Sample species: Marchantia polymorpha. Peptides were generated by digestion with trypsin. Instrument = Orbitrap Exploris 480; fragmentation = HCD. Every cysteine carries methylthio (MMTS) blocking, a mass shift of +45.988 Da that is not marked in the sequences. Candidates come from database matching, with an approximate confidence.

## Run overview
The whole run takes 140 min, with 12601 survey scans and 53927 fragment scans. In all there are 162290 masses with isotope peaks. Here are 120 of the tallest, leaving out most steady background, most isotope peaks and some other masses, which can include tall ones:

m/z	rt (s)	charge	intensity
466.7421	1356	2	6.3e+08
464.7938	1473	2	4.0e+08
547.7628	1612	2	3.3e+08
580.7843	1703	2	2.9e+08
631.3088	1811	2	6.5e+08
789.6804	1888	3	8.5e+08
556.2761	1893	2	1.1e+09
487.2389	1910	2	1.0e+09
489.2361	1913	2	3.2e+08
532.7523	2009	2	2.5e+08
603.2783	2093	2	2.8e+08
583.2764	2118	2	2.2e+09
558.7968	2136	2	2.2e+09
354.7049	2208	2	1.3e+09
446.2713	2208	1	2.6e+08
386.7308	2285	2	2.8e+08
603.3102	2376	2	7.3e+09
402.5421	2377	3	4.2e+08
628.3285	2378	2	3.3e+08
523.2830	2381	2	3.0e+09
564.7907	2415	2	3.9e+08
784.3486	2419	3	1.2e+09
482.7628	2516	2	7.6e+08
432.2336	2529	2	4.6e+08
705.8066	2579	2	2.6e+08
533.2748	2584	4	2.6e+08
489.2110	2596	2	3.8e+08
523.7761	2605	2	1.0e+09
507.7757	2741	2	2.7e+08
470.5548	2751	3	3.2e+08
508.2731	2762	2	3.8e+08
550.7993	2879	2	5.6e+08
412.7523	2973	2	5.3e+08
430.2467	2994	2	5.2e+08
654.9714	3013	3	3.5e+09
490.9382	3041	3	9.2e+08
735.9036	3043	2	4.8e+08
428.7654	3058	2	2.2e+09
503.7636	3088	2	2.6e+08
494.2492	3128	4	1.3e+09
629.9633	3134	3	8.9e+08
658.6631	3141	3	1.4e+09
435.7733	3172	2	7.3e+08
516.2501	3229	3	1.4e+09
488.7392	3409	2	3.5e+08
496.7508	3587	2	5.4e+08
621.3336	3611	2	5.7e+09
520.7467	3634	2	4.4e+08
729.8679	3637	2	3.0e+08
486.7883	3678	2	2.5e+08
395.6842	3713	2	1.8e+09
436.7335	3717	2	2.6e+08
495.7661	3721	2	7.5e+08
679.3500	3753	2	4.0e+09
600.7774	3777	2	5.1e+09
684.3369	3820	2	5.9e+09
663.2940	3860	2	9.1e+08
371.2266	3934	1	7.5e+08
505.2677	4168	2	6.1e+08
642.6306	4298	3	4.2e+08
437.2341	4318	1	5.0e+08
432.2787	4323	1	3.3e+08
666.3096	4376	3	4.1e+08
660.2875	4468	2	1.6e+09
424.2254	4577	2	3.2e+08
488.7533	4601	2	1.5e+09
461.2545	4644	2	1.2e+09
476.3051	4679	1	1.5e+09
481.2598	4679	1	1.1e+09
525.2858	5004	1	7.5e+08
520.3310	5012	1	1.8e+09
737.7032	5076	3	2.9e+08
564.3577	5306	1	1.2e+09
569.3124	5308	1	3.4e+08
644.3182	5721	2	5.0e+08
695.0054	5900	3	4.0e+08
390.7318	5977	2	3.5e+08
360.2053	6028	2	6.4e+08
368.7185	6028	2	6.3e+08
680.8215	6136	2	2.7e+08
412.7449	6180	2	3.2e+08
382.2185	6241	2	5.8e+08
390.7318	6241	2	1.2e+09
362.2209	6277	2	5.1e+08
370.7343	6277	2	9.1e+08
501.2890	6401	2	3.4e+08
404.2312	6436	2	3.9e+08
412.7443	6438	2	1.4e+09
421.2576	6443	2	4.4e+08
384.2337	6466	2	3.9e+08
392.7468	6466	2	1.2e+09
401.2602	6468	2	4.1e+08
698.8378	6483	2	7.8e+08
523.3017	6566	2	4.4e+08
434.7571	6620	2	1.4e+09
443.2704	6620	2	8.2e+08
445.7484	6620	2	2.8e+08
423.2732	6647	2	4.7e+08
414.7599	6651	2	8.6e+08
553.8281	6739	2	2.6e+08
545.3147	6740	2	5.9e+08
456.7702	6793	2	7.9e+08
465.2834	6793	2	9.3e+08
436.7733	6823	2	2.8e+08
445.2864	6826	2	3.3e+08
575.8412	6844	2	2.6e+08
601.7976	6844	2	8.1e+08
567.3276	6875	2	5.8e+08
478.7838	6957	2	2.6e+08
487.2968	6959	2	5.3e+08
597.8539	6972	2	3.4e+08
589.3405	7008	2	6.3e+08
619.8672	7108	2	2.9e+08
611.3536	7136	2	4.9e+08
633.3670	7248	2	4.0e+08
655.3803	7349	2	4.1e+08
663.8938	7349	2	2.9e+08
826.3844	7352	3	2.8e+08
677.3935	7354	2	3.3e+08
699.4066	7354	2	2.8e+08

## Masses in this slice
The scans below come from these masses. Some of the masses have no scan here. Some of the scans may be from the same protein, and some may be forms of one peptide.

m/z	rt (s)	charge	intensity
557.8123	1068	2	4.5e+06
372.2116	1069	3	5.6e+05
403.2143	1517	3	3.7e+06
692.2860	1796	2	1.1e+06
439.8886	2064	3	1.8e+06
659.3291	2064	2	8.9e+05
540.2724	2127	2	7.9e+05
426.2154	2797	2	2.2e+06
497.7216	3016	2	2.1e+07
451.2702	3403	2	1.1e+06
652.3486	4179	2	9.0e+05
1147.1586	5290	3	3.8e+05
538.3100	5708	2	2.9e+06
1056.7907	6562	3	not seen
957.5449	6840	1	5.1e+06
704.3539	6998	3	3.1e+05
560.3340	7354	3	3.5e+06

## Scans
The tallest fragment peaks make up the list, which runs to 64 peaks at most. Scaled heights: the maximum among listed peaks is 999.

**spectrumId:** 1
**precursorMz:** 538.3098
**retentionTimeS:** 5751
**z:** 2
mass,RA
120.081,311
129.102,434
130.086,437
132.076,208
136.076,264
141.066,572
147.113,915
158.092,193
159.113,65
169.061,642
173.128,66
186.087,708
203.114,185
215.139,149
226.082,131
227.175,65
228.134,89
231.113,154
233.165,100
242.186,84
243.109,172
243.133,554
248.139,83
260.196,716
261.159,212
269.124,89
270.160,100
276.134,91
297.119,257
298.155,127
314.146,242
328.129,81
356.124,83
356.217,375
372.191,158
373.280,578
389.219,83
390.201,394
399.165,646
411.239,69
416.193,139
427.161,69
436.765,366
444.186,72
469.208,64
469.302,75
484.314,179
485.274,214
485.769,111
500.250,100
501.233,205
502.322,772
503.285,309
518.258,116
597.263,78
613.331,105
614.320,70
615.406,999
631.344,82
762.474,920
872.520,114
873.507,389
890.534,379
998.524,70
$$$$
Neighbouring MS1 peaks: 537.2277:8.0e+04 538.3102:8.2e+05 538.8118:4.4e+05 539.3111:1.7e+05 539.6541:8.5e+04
Hits: {"ANQFLELLK": "99%"}
Source protein: Coatomer subunit delta (AXG93_3810s1120, A0A176VDM9)
Labelled peaks: 615.406 is y5 | 762.474 is y6 | 147.113 is y1 | 502.322 is y4 | 260.196 is y2 | 186.087 is b2 | 169.061 is b2-NH3 | 373.280 is y3 | 243.133 is internal LE | 130.086 is y1-NH3 | 129.102 is y1-H2O | 390.201 is internal FLE | 873.507 is y7-NH3 | 890.534 is y7 | 356.217 is internal LEL | 436.765 is y7-H2O++ | 120.081 is immonium F | 503.285 is internal FLEL | 297.119 is b3-NH3 | 314.146 is b3 | 261.159 is internal FL | 158.092 is a2 | 484.314 is y4-H2O | 243.109 is internal NQ | 372.191 is internal FLE-H2O | 215.139 is internal LE-CO | 518.258 is internal QFLE | 872.520 is y7-H2O | 233.165 is internal FL-CO | 276.134 is internal QF | 242.186 is y2-H2O | 389.219 is internal QFL | 248.139 is internal QF-CO | 469.302 is internal LELL | 444.186 is b4-NH3 | 227.175 is internal LL

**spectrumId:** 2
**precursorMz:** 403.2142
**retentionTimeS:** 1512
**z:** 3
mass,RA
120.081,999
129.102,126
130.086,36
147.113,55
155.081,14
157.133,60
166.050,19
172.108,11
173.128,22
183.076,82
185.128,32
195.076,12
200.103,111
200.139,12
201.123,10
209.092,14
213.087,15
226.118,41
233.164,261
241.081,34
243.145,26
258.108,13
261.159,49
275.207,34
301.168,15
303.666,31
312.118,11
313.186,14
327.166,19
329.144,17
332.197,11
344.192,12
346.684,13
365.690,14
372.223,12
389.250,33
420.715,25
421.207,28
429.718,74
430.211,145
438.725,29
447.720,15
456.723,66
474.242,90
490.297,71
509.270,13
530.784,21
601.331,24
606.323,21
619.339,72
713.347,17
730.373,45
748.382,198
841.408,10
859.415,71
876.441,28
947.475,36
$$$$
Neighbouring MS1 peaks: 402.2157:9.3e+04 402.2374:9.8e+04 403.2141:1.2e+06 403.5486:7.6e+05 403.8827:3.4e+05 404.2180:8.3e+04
Hits: {"FLAQEETNKK": "99%"}
Source protein: Uncharacterized protein (AXG93_2587s1170, A0A176WSZ5)
Labelled peaks: 120.081 is immonium F | 233.164 is a2 | 748.382 is y6 | 430.211 is y7-NH3++ | 129.102 is y1-H2O | 200.103 is internal AQ | 474.242 is y8++ | 429.718 is y7-H2O++ | 619.339 is y5 | 859.415 is y7-NH3 | 490.297 is y4 | 157.133 is internal LA-CO | 147.113 is y1 | 261.159 is b2 | 730.373 is y6-H2O | 130.086 is y1-NH3 | 947.475 is y8 | 275.207 is y2 | 389.250 is y3 | 185.128 is internal LA | 438.725 is y7++ | 876.441 is y7 | 243.145 is internal NK | 601.331 is y5-H2O | 530.784 is y9++ | 329.144 is internal AQE | 301.168 is y5-H2O++ | 365.690 is y6-H2O++ | 313.186 is internal LAQ | 258.108 is internal QE | 372.223 is y3-NH3 | 344.192 is internal TNK | 172.108 is internal AQ-CO | 332.197 is b3

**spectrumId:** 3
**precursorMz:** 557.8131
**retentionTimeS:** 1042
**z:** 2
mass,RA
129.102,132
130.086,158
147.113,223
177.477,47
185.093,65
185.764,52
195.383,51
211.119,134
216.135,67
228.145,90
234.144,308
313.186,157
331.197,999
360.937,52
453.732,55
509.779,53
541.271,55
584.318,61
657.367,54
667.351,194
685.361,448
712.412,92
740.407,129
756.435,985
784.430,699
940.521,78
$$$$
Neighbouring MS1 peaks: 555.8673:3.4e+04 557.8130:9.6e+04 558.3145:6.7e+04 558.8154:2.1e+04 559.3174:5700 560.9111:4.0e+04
Hits: {"ARPTSATVPSK": "99%"}
Source protein: Coatomer subunit delta (AXG93_3810s1120, A0A176VDM9)
Labelled peaks: 331.197 is y3 | 756.435 is a8 | 784.430 is b8 | 685.361 is b7 | 234.144 is y2 | 147.113 is y1 | 667.351 is b7-H2O | 130.086 is y1-NH3 | 313.186 is y3-H2O | 211.119 is b2-NH3 | 129.102 is y1-H2O | 228.145 is b2 | 216.135 is y2-H2O | 185.093 is internal PS | 584.318 is b6 | 657.367 is a7

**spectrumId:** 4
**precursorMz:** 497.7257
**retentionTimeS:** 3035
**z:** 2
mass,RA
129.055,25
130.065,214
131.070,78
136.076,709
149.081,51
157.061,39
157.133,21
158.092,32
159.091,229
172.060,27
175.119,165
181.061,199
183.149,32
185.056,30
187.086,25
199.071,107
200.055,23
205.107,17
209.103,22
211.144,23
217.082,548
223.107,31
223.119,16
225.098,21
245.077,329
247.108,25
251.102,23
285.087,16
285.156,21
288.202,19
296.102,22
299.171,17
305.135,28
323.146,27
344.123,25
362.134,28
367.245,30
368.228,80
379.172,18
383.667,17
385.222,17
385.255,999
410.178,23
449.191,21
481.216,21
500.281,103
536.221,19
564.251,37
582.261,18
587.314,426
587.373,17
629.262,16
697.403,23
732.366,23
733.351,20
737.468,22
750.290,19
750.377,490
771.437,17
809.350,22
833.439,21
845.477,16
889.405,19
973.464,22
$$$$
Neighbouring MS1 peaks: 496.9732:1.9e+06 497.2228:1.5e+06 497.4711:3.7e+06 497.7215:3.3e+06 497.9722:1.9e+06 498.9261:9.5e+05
Hits: {"DEYSDPIR": "99%"}
Source protein: Histidine kinase/HSP90-like ATPase domain-containing protein (AXG93_1217s1120, A0A176VSW0)
Labelled peaks: 385.255 is y3 | 136.076 is immonium Y | 217.082 is a2 | 750.377 is y6 | 587.314 is y5 | 245.077 is b2 | 175.119 is y1 | 500.281 is y4 | 368.228 is y3-NH3 | 183.149 is internal PI-CO | 158.092 is y1-NH3 | 223.107 is internal YS-CO | 367.245 is y3-H2O | 732.366 is y6-H2O | 211.144 is internal PI | 251.102 is internal YS | 285.156 is y5-H2O++ | 733.351 is y6-NH3 | 288.202 is y2

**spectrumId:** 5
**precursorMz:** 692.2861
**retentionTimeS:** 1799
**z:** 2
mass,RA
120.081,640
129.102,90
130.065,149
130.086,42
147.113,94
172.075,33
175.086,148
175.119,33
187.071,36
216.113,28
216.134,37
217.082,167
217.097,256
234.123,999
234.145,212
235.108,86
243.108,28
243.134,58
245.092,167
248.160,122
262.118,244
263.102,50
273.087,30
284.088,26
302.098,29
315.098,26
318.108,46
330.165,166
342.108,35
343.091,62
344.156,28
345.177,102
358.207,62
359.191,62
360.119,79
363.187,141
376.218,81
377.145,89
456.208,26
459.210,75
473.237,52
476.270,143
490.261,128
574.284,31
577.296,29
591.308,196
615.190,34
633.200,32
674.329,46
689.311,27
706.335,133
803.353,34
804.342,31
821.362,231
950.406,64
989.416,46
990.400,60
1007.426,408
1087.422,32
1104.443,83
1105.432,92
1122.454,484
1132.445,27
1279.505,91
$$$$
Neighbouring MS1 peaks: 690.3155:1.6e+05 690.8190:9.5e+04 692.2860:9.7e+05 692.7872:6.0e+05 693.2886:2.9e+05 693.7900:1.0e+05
Hits: {"NFDGEDDTNQTK": "99%"}
Source protein: E3 UFM1-protein ligase 1 homolog (AXG93_4012s1090, A0A176VJP9)
Labelled peaks: 234.123 is a2 | 120.081 is immonium F | 1122.454 is y10 | 1007.426 is y9 | 262.118 is b2 | 821.362 is y7 | 591.308 is y5 | 217.082 is internal DT | 245.092 is b2-NH3 | 706.335 is y6 | 490.261 is y4 | 248.160 is y2 | 147.113 is y1 | 1105.432 is y10-NH3 | 129.102 is y1-H2O | 377.145 is b3 | 235.108 is internal FD-CO | 1104.443 is y10-H2O | 376.218 is y3 | 360.119 is b3-NH3 | 950.406 is y8 | 358.207 is y3-H2O | 359.191 is y3-NH3 | 990.400 is y9-NH3 | 473.237 is y4-NH3 | 263.102 is internal FD | 989.416 is y9-H2O | 130.086 is y1-NH3 | 187.071 is internal GE | 803.353 is y7-H2O | 804.342 is y7-NH3 | 574.284 is y5-NH3 | 302.098 is internal DGE | 243.108 is internal NQ | 344.156 is internal TNQ | 689.311 is y6-NH3 | 284.088 is internal DGE-H2O

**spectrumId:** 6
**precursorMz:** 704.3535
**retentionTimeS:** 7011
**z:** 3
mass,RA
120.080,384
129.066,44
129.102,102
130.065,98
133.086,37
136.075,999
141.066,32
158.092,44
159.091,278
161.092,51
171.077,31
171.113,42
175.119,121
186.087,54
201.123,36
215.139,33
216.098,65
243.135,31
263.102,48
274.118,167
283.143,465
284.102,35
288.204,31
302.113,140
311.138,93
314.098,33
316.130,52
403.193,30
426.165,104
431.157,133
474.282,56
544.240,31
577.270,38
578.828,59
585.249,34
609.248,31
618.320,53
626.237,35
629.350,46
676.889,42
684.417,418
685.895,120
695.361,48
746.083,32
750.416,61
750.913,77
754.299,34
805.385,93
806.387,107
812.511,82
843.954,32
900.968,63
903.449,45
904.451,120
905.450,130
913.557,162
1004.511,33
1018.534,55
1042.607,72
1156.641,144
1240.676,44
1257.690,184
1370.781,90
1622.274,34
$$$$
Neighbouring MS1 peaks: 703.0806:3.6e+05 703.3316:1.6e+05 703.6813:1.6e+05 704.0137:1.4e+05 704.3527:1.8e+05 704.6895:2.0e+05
Hits: {"YFDWELTNETKPIWLR": "99%"}
Source protein: Histidine kinase/HSP90-like ATPase domain-containing protein (AXG93_1217s1120, A0A176VSW0)
Labelled peaks: 136.075 is immonium Y | 283.143 is a2 | 684.417 is y5 | 120.080 is immonium F | 159.091 is immonium W | 1257.690 is y10 | 274.118 is internal DW-CO | 913.557 is y7 | 1156.641 is y9 | 302.113 is internal DW | 431.157 is internal DWE | 175.119 is y1 | 685.895 is y11++ | 426.165 is b3 | 311.138 is b2 | 1370.781 is y11 | 812.511 is y6 | 750.913 is y12++ isotope | 1042.607 is y8 | 216.098 is internal TN | 900.968 is y14++ | 750.416 is y12++ | 578.828 is y9++ | 474.282 is y3 | 316.130 is internal WE | 263.102 is internal FD | 629.350 is y10++ | 1240.676 is y10-NH3 | 158.092 is y1-NH3 | 676.889 is y11-H2O++ | 215.139 is internal LT | 544.240 is internal DWEL | 243.135 is internal EL | 288.204 is y2

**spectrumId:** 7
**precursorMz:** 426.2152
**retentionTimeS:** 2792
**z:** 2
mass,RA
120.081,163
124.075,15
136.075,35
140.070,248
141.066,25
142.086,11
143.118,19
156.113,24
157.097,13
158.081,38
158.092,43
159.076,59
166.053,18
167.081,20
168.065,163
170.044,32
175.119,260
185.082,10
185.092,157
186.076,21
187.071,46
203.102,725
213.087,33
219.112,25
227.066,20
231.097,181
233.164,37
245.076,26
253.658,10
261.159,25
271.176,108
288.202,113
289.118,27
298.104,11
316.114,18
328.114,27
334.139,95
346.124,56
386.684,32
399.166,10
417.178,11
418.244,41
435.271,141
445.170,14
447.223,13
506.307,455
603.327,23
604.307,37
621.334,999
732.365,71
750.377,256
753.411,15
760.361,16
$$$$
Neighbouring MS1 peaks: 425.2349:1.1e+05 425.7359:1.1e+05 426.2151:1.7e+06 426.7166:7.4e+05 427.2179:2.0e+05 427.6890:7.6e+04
Hits: {"TEDAFIR": "99%"}
Source protein: Coatomer subunit delta (AXG93_3810s1120, A0A176VDM9)
Labelled peaks: 621.334 is y5 | 203.102 is a2 | 506.307 is y4 | 175.119 is y1 | 750.377 is y6 | 231.097 is b2 | 120.081 is immonium F | 435.271 is y3 | 288.202 is y2 | 271.176 is y2-NH3 | 334.139 is internal DAF | 732.365 is y6-H2O | 159.076 is internal DA-CO | 346.124 is b3 | 187.071 is internal DA | 158.092 is y1-NH3 | 418.244 is y3-NH3 | 233.164 is internal FI-CO | 604.307 is y5-NH3 | 213.087 is b2-H2O | 328.114 is b3-H2O | 245.076 is internal ED | 261.159 is internal FI | 219.112 is internal AF | 603.327 is y5-H2O | 227.066 is internal ED-H2O | 316.114 is internal EDA | 447.223 is internal DAFI | 298.104 is internal EDA-H2O | 253.658 is y4++

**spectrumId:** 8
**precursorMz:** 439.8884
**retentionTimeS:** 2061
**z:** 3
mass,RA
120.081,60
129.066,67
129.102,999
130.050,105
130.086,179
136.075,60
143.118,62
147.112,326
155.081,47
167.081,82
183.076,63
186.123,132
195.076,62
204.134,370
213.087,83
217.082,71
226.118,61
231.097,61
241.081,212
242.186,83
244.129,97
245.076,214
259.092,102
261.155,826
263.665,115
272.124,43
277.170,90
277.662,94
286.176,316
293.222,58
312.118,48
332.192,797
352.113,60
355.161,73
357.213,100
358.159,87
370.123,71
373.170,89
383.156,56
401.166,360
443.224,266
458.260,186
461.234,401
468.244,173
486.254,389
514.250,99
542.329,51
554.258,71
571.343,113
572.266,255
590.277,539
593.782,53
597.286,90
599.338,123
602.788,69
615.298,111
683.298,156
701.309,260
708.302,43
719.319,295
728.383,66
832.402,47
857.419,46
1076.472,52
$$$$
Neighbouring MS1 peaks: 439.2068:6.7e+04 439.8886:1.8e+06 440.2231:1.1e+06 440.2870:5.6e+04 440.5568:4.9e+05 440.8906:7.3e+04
Hits: {"IKDEIEEEAGGK": "99%"}
Source protein: E3 UFM1-protein ligase 1 homolog (AXG93_4012s1090, A0A176VJP9)
Labelled peaks: 129.102 is y1-H2O | 261.155 is y3 | 332.192 is y4 | 590.277 is y6 | 461.234 is y5 | 486.254 is b4 | 204.134 is y2 | 147.112 is y1 | 719.319 is y7 | 443.224 is y5-H2O | 701.309 is y7-H2O | 572.266 is y6-H2O | 245.076 is internal DE | 241.081 is internal EE-H2O | 458.260 is a4 | 130.086 is y1-NH3 | 468.244 is b4-H2O | 186.123 is y2-H2O | 599.338 is b5 | 571.343 is a5 | 259.092 is internal EE | 357.213 is b3 | 244.129 is y3-NH3 | 373.170 is internal KDE | 358.159 is internal DEI | 242.186 is b2 | 355.161 is internal KDE-H2O | 217.082 is internal DE-CO | 602.788 is y11++ | 129.066 is internal AG | 728.383 is b6 | 231.097 is internal EE-CO | 593.782 is y11-H2O++ | 1076.472 is y10 | 832.402 is y8 | 857.419 is b7

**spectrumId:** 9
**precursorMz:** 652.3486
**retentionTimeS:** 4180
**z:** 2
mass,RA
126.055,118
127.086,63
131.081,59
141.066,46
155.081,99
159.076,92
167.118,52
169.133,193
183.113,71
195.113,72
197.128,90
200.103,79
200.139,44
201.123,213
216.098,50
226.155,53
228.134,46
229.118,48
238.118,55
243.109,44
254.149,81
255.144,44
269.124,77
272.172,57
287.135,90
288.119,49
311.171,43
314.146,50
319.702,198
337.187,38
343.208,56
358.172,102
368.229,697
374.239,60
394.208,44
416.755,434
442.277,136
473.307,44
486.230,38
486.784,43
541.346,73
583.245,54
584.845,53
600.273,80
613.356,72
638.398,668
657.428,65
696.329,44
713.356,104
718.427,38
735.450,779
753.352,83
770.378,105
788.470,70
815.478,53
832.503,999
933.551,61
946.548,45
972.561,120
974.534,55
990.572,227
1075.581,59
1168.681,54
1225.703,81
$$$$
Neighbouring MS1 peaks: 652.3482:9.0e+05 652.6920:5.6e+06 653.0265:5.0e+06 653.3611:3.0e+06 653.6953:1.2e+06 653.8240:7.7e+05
Hits: {"EVTGEMALVVQK": "75%"}
Source protein: Coatomer subunit delta (AXG93_3810s1120, A0A176VDM9), if the peptide is right
Labelled peaks: 201.123 is a2 | 788.470 is y7 | 657.428 is y6 | 374.239 is y3 | 1075.581 is y10 | 974.534 is y9 | 229.118 is b2 | 473.307 is y4

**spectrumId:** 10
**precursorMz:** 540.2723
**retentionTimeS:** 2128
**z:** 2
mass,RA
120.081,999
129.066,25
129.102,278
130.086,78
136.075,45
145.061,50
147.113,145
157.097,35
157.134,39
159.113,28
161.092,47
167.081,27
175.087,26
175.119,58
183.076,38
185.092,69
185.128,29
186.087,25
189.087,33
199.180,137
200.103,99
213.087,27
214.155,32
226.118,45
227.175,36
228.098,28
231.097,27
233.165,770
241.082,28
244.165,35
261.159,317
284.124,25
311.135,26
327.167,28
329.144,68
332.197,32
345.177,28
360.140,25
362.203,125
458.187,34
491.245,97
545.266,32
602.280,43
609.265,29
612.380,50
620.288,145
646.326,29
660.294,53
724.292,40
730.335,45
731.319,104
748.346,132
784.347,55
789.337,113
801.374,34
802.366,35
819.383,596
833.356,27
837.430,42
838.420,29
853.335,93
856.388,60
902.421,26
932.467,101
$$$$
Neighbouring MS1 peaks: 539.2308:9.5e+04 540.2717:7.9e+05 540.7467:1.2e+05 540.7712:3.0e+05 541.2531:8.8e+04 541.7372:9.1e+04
Compared with scan 2, the neutral mass is about 128.09 Da lighter. The peaks in common include scan 2's b2, b3 and y1. Shifted by that mass: that scan's y4 to 362.203 (y3 here), y5 to 491.245 (y4 here), y6 to 620.288 (y5 here), y7 to 748.346 (y6 here).
Hits: {"FLAQEETNK": "99%"}
Source protein: Uncharacterized protein (AXG93_2587s1170, A0A176WSZ5)
Labelled peaks: 120.081 is immonium F | 233.165 is a2 | 819.383 is b7 | 261.159 is b2 | 129.102 is y1-H2O | 147.113 is y1 | 620.288 is y5 | 748.346 is y6 | 362.203 is y3 | 731.319 is y6-NH3 | 932.467 is y8 | 200.103 is internal AQ | 491.245 is y4 | 130.086 is y1-NH3 | 329.144 is internal AQE | 730.335 is y6-H2O | 602.280 is y5-H2O | 157.134 is internal LA-CO | 802.366 is b7-NH3 | 458.187 is internal AQEE | 801.374 is b7-H2O | 332.197 is b3 | 185.128 is internal LA | 345.177 is y3-NH3 | 213.087 is internal ET-H2O | 231.097 is internal ET | 311.135 is internal AQE-H2O | 360.140 is internal EET

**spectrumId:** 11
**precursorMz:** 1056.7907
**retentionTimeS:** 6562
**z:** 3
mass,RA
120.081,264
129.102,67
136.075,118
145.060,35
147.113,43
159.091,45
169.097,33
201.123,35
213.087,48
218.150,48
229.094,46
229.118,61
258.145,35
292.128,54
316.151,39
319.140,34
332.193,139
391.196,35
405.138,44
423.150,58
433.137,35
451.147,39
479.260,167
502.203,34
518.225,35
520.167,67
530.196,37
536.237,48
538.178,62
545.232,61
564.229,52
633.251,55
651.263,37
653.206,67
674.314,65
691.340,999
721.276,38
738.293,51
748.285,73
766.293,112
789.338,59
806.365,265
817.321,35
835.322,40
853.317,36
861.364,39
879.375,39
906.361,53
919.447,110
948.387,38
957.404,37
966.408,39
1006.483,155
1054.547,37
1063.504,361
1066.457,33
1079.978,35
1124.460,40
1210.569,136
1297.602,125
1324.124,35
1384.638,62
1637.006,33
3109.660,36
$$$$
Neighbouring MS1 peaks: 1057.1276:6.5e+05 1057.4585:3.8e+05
Hits: {"IDN(deam)GYSDLSASGGGGFGNNSSFGSLDPDFNAK": "95%"}
Source protein: Coatomer subunit delta (AXG93_3810s1120, A0A176VDM9)
Labelled peaks: 691.340 is y6 | 1063.504 is y10 | 806.365 is y7 | 120.081 is immonium F | 479.260 is y4 | 1006.483 is y9 | 332.193 is y3 | 1210.569 is y11 | 1297.602 is y12 | 136.075 is immonium Y | 766.293 is b7 | 919.447 is y8 | 748.285 is b7-H2O | 129.102 is y1-H2O | 674.314 is y6-NH3 | 1384.638 is y13 | 229.118 is b2 | 545.232 is internal PDFNA | 789.338 is y7-NH3 | 423.150 is internal N(deam)GYS | 633.251 is b6-H2O | 292.128 is internal SFG | 564.229 is b5 | 738.293 is a7 | 213.087 is internal DP | 536.237 is a5 | 218.150 is y2 | 229.094 is internal NN | 147.113 is y1 | 1124.460 is b11 | 879.375 is b8 | 316.151 is a3 | 861.364 is b8-H2O | 451.147 is internal DN(deam)GY | 966.408 is b9 | 948.387 is b9-H2O | 651.263 is b6 | 145.060 is internal SG | 201.123 is a2 | 258.145 is internal GSL | 319.140 is internal FGN | 1066.457 is y22++

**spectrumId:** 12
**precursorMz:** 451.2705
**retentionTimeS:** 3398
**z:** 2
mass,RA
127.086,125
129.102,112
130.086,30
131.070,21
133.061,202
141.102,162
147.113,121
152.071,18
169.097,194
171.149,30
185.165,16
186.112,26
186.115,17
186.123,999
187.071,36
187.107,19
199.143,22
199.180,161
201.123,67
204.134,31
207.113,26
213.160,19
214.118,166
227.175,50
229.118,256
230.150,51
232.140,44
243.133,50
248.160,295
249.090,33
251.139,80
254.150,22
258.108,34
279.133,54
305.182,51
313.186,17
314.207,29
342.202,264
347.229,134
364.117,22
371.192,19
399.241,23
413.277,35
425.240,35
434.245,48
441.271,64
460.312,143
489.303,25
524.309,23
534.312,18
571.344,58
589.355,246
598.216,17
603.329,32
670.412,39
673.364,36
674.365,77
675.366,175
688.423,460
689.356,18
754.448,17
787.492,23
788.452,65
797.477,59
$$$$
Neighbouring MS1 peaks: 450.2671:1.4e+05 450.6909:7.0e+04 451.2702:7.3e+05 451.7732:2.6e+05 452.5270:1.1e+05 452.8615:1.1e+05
Hits: {"NVVELVTK": "99%"}
Source protein: E3 UFM1-protein ligase 1 homolog (AXG93_4012s1090, A0A176VJP9)
Labelled peaks: 186.123 is a2 | 688.423 is y6 | 248.160 is y2 | 342.202 is internal VEL | 229.118 is internal VE | 589.355 is y5 | 214.118 is b2 | 460.312 is y4 | 347.229 is y3 | 147.113 is y1 | 129.102 is y1-H2O | 201.123 is internal VT | 441.271 is internal VVEL | 571.344 is y5-H2O | 230.150 is y2-H2O | 243.133 is internal EL | 670.412 is y6-H2O | 130.086 is y1-NH3 | 171.149 is internal VV-CO | 314.207 is internal LVT | 787.492 is y7 | 199.143 is internal VV | 213.160 is internal LV | 313.186 is b3 | 185.165 is internal LV-CO

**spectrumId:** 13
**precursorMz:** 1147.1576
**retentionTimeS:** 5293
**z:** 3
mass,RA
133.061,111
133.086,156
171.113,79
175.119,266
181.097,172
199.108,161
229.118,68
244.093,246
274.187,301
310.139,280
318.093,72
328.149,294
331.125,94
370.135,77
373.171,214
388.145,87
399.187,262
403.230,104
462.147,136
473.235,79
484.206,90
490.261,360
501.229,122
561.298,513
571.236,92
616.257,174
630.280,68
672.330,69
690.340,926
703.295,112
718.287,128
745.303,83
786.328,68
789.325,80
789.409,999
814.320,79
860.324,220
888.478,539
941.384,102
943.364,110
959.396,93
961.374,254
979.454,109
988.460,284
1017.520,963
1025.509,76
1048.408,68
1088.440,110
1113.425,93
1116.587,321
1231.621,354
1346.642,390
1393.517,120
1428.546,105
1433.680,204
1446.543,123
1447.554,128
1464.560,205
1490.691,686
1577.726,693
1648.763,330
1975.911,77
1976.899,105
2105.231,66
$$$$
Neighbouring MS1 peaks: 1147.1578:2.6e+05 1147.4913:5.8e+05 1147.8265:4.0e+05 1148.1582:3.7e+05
Hits: {"DQSGLDSEESTEDAPTEASGSDDVEVVEASEVR": "99%"}
Source protein: Histidine kinase/HSP90-like ATPase domain-containing protein (AXG93_1217s1120, A0A176VSW0)
Labelled peaks: 789.409 is y7 | 1017.520 is y9 | 690.340 is y6 | 1577.726 is y15 | 1490.691 is y14 | 888.478 is y8 | 561.298 is y5 | 1346.642 is y12 | 490.261 is y4 | 1231.621 is y11 | 1648.763 is y16 | 1116.587 is y10 | 274.187 is y2 | 328.149 is internal PTE | 988.460 is y19++ | 310.139 is internal PTE-H2O | 175.119 is y1 | 399.187 is internal APTE | 961.374 is b9 | 244.093 is b2 | 373.171 is internal SGLD | 1464.560 is b14 | 1433.680 is y13 | 616.257 is b6 | 181.097 is internal PT-H2O | 199.108 is internal PT | 1447.554 is b14-H2O isotope | 1446.543 is b14-H2O | 501.229 is b5 | 1393.517 is b13 | 703.295 is b7 | 943.364 is b9-H2O | 979.454 is y19-H2O++ | 1976.899 is y19 isotope | 403.230 is y3 | 331.125 is b3 | 484.206 is b5-NH3 | 388.145 is b4 | 171.113 is internal GL | 473.235 is y4-NH3 | 814.320 is b8-H2O | 370.135 is b4-H2O | 1975.911 is y19 | 318.093 is internal SDD | 672.330 is y6-H2O | 229.118 is internal LD | 1048.408 is b10

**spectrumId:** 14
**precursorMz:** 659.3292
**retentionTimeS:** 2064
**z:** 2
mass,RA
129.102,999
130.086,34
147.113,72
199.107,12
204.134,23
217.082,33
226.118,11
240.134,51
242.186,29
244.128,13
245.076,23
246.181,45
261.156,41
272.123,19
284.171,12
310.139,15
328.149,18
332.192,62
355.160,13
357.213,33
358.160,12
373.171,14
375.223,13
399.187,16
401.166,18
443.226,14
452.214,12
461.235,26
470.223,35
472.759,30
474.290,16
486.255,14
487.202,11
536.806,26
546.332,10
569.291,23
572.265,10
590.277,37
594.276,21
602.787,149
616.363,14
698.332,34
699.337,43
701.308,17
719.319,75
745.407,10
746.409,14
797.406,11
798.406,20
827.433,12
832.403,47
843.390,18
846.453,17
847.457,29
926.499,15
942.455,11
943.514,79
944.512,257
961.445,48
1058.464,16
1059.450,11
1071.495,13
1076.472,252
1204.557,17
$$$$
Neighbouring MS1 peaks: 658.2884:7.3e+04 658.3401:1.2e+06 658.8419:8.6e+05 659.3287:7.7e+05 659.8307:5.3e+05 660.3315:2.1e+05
Same neutral mass as scan 8, in a different charge state and at about the same time. The peaks in common include that scan's y3, y4, y5, y6, y7, y8, y10 and y11++.
Hits: {"IKDEIEEEAGGK": "99%"}
Source protein: E3 UFM1-protein ligase 1 homolog (AXG93_4012s1090, A0A176VJP9)
Labelled peaks: 129.102 is y1-H2O | 1076.472 is y10 | 602.787 is y11++ | 719.319 is y7 | 147.113 is y1 | 332.192 is y4 | 961.445 is y9 | 832.403 is y8 | 261.156 is y3 | 590.277 is y6 | 130.086 is y1-NH3 | 357.213 is b3 | 242.186 is b2 | 461.235 is y5 | 204.134 is y2 | 594.276 is y11-NH3++ | 1204.557 is y11 | 701.308 is y7-H2O | 1058.464 is y10-H2O | 443.226 is y5-H2O | 486.255 is b4 | 244.128 is y3-NH3 | 358.160 is internal DEI | 487.202 is internal DEIE | 1059.450 is y10-NH3 | 572.265 is y6-H2O
Further peaks fit a co-eluting peptide: DEKPTEAAVEVK [z=2] - 245.076 is b2 | 246.181 is y2 | 373.171 is b3 | 375.223 is y3 | 470.223 is b4 | 474.290 is y4 | 616.363 is y6 | 745.407 is y7 | 846.453 is y8 | 943.514 is y9

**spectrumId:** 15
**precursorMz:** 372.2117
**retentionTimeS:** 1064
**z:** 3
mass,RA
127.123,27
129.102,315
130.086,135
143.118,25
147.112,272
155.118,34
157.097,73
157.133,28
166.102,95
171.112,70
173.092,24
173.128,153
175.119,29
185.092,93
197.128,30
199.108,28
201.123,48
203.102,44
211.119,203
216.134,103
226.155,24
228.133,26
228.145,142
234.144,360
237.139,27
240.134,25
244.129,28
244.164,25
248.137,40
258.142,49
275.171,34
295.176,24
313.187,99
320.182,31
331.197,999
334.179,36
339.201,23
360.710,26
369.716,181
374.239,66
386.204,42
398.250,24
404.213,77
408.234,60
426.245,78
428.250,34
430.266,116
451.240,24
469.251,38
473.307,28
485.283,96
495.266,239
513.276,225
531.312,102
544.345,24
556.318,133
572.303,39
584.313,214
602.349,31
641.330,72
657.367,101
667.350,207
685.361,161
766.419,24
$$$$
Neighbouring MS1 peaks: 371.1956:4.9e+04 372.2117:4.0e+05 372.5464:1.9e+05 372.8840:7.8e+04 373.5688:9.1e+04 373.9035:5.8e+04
The same neutral mass as scan 3, at another charge and at about the same time. The peaks in common include scan 3's b2, b6, b7, y1, y2 and y3.
Hits: {"ARPTSATVPSK": "99%"}
Source protein: Coatomer subunit delta (AXG93_3810s1120, A0A176VDM9)
Labelled peaks: 331.197 is y3 | 234.144 is y2 | 129.102 is y1-H2O | 147.112 is y1 | 495.266 is b5-H2O | 513.276 is b5 | 584.313 is b6 | 667.350 is b7-H2O | 211.119 is b2-NH3 | 685.361 is b7 | 173.128 is internal TV-CO | 228.145 is b2 | 130.086 is y1-NH3 | 556.318 is a6 | 430.266 is y4 | 216.134 is y2-H2O | 531.312 is y5 | 657.367 is a7 | 313.187 is y3-H2O | 485.283 is a5 | 166.102 is y3++ | 185.092 is internal PS | 426.245 is b4 | 157.097 is y3-H2O++ | 171.112 is internal PT-CO | 408.234 is b4-H2O | 201.123 is internal TV | 248.137 is b5-H2O++ | 334.179 is b7-H2O++ | 602.349 is y6 | 197.128 is internal VP | 199.108 is internal PT | 173.092 is internal AT | 766.419 is b8-H2O | 398.250 is a4

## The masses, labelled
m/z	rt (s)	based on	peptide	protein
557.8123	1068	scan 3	ARPTSATVPSK	Coatomer subunit delta (A0A176VDM9)
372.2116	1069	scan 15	ARPTSATVPSK	Coatomer subunit delta (A0A176VDM9)
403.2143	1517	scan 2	FLAQEETNKK	Uncharacterized protein (A0A176WSZ5)
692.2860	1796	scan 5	NFDGEDDTNQTK	E3 UFM1-protein ligase 1 homolog (A0A176VJP9)
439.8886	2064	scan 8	IKDEIEEEAGGK	E3 UFM1-protein ligase 1 homolog (A0A176VJP9)
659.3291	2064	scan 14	IKDEIEEEAGGK	E3 UFM1-protein ligase 1 homolog (A0A176VJP9)
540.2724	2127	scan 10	FLAQEETNK	Uncharacterized protein (A0A176WSZ5)
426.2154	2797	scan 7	TEDAFIR	Coatomer subunit delta (A0A176VDM9)
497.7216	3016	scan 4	DEYSDPIR	Histidine kinase/HSP90-like ATPase domain-containing protein (A0A176VSW0)
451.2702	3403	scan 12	NVVELVTK	E3 UFM1-protein ligase 1 homolog (A0A176VJP9)
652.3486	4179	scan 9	EVTGEMALVVQK (uncertain)	Coatomer subunit delta (A0A176VDM9), if the peptide is right
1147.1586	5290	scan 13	DQSGLDSEESTEDAPTEASGSDDVEVVEASEVR	Histidine kinase/HSP90-like ATPase domain-containing protein (A0A176VSW0)
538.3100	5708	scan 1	ANQFLELLK	Coatomer subunit delta (A0A176VDM9)
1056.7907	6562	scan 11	IDN(deam)GYSDLSASGGGGFGNNSSFGSLDPDFNAK	Coatomer subunit delta (A0A176VDM9)
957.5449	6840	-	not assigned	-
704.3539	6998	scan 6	YFDWELTNETKPIWLR	Histidine kinase/HSP90-like ATPase domain-containing protein (A0A176VSW0)
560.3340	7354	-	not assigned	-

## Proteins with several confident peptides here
- Scans 1, 3, 7, 11 and 15: 4 peptides of Coatomer subunit delta (AXG93_3810s1120, A0A176VDM9). These scans cover residues 323-354, 357-367, 379-387 and 448-454 of its 665 residues. Scan 9 may belong here too.
- Scans 2 and 10: 2 peptides of Uncharacterized protein (AXG93_2587s1170, A0A176WSZ5). These scans cover residues 52-61 of its 147 residues.
- Scans 4, 6 and 13: 3 peptides of Histidine kinase/HSP90-like ATPase domain-containing protein (AXG93_1217s1120, A0A176VSW0). These scans cover residues 318-325, 377-392 and 796-828 of its 1444 residues.
- Scans 5, 8, 12 and 14: 3 peptides of E3 UFM1-protein ligase 1 homolog (AXG93_4012s1090, A0A176VJP9). These scans cover residues 28-35, 428-439 and 455-466 of its 836 residues.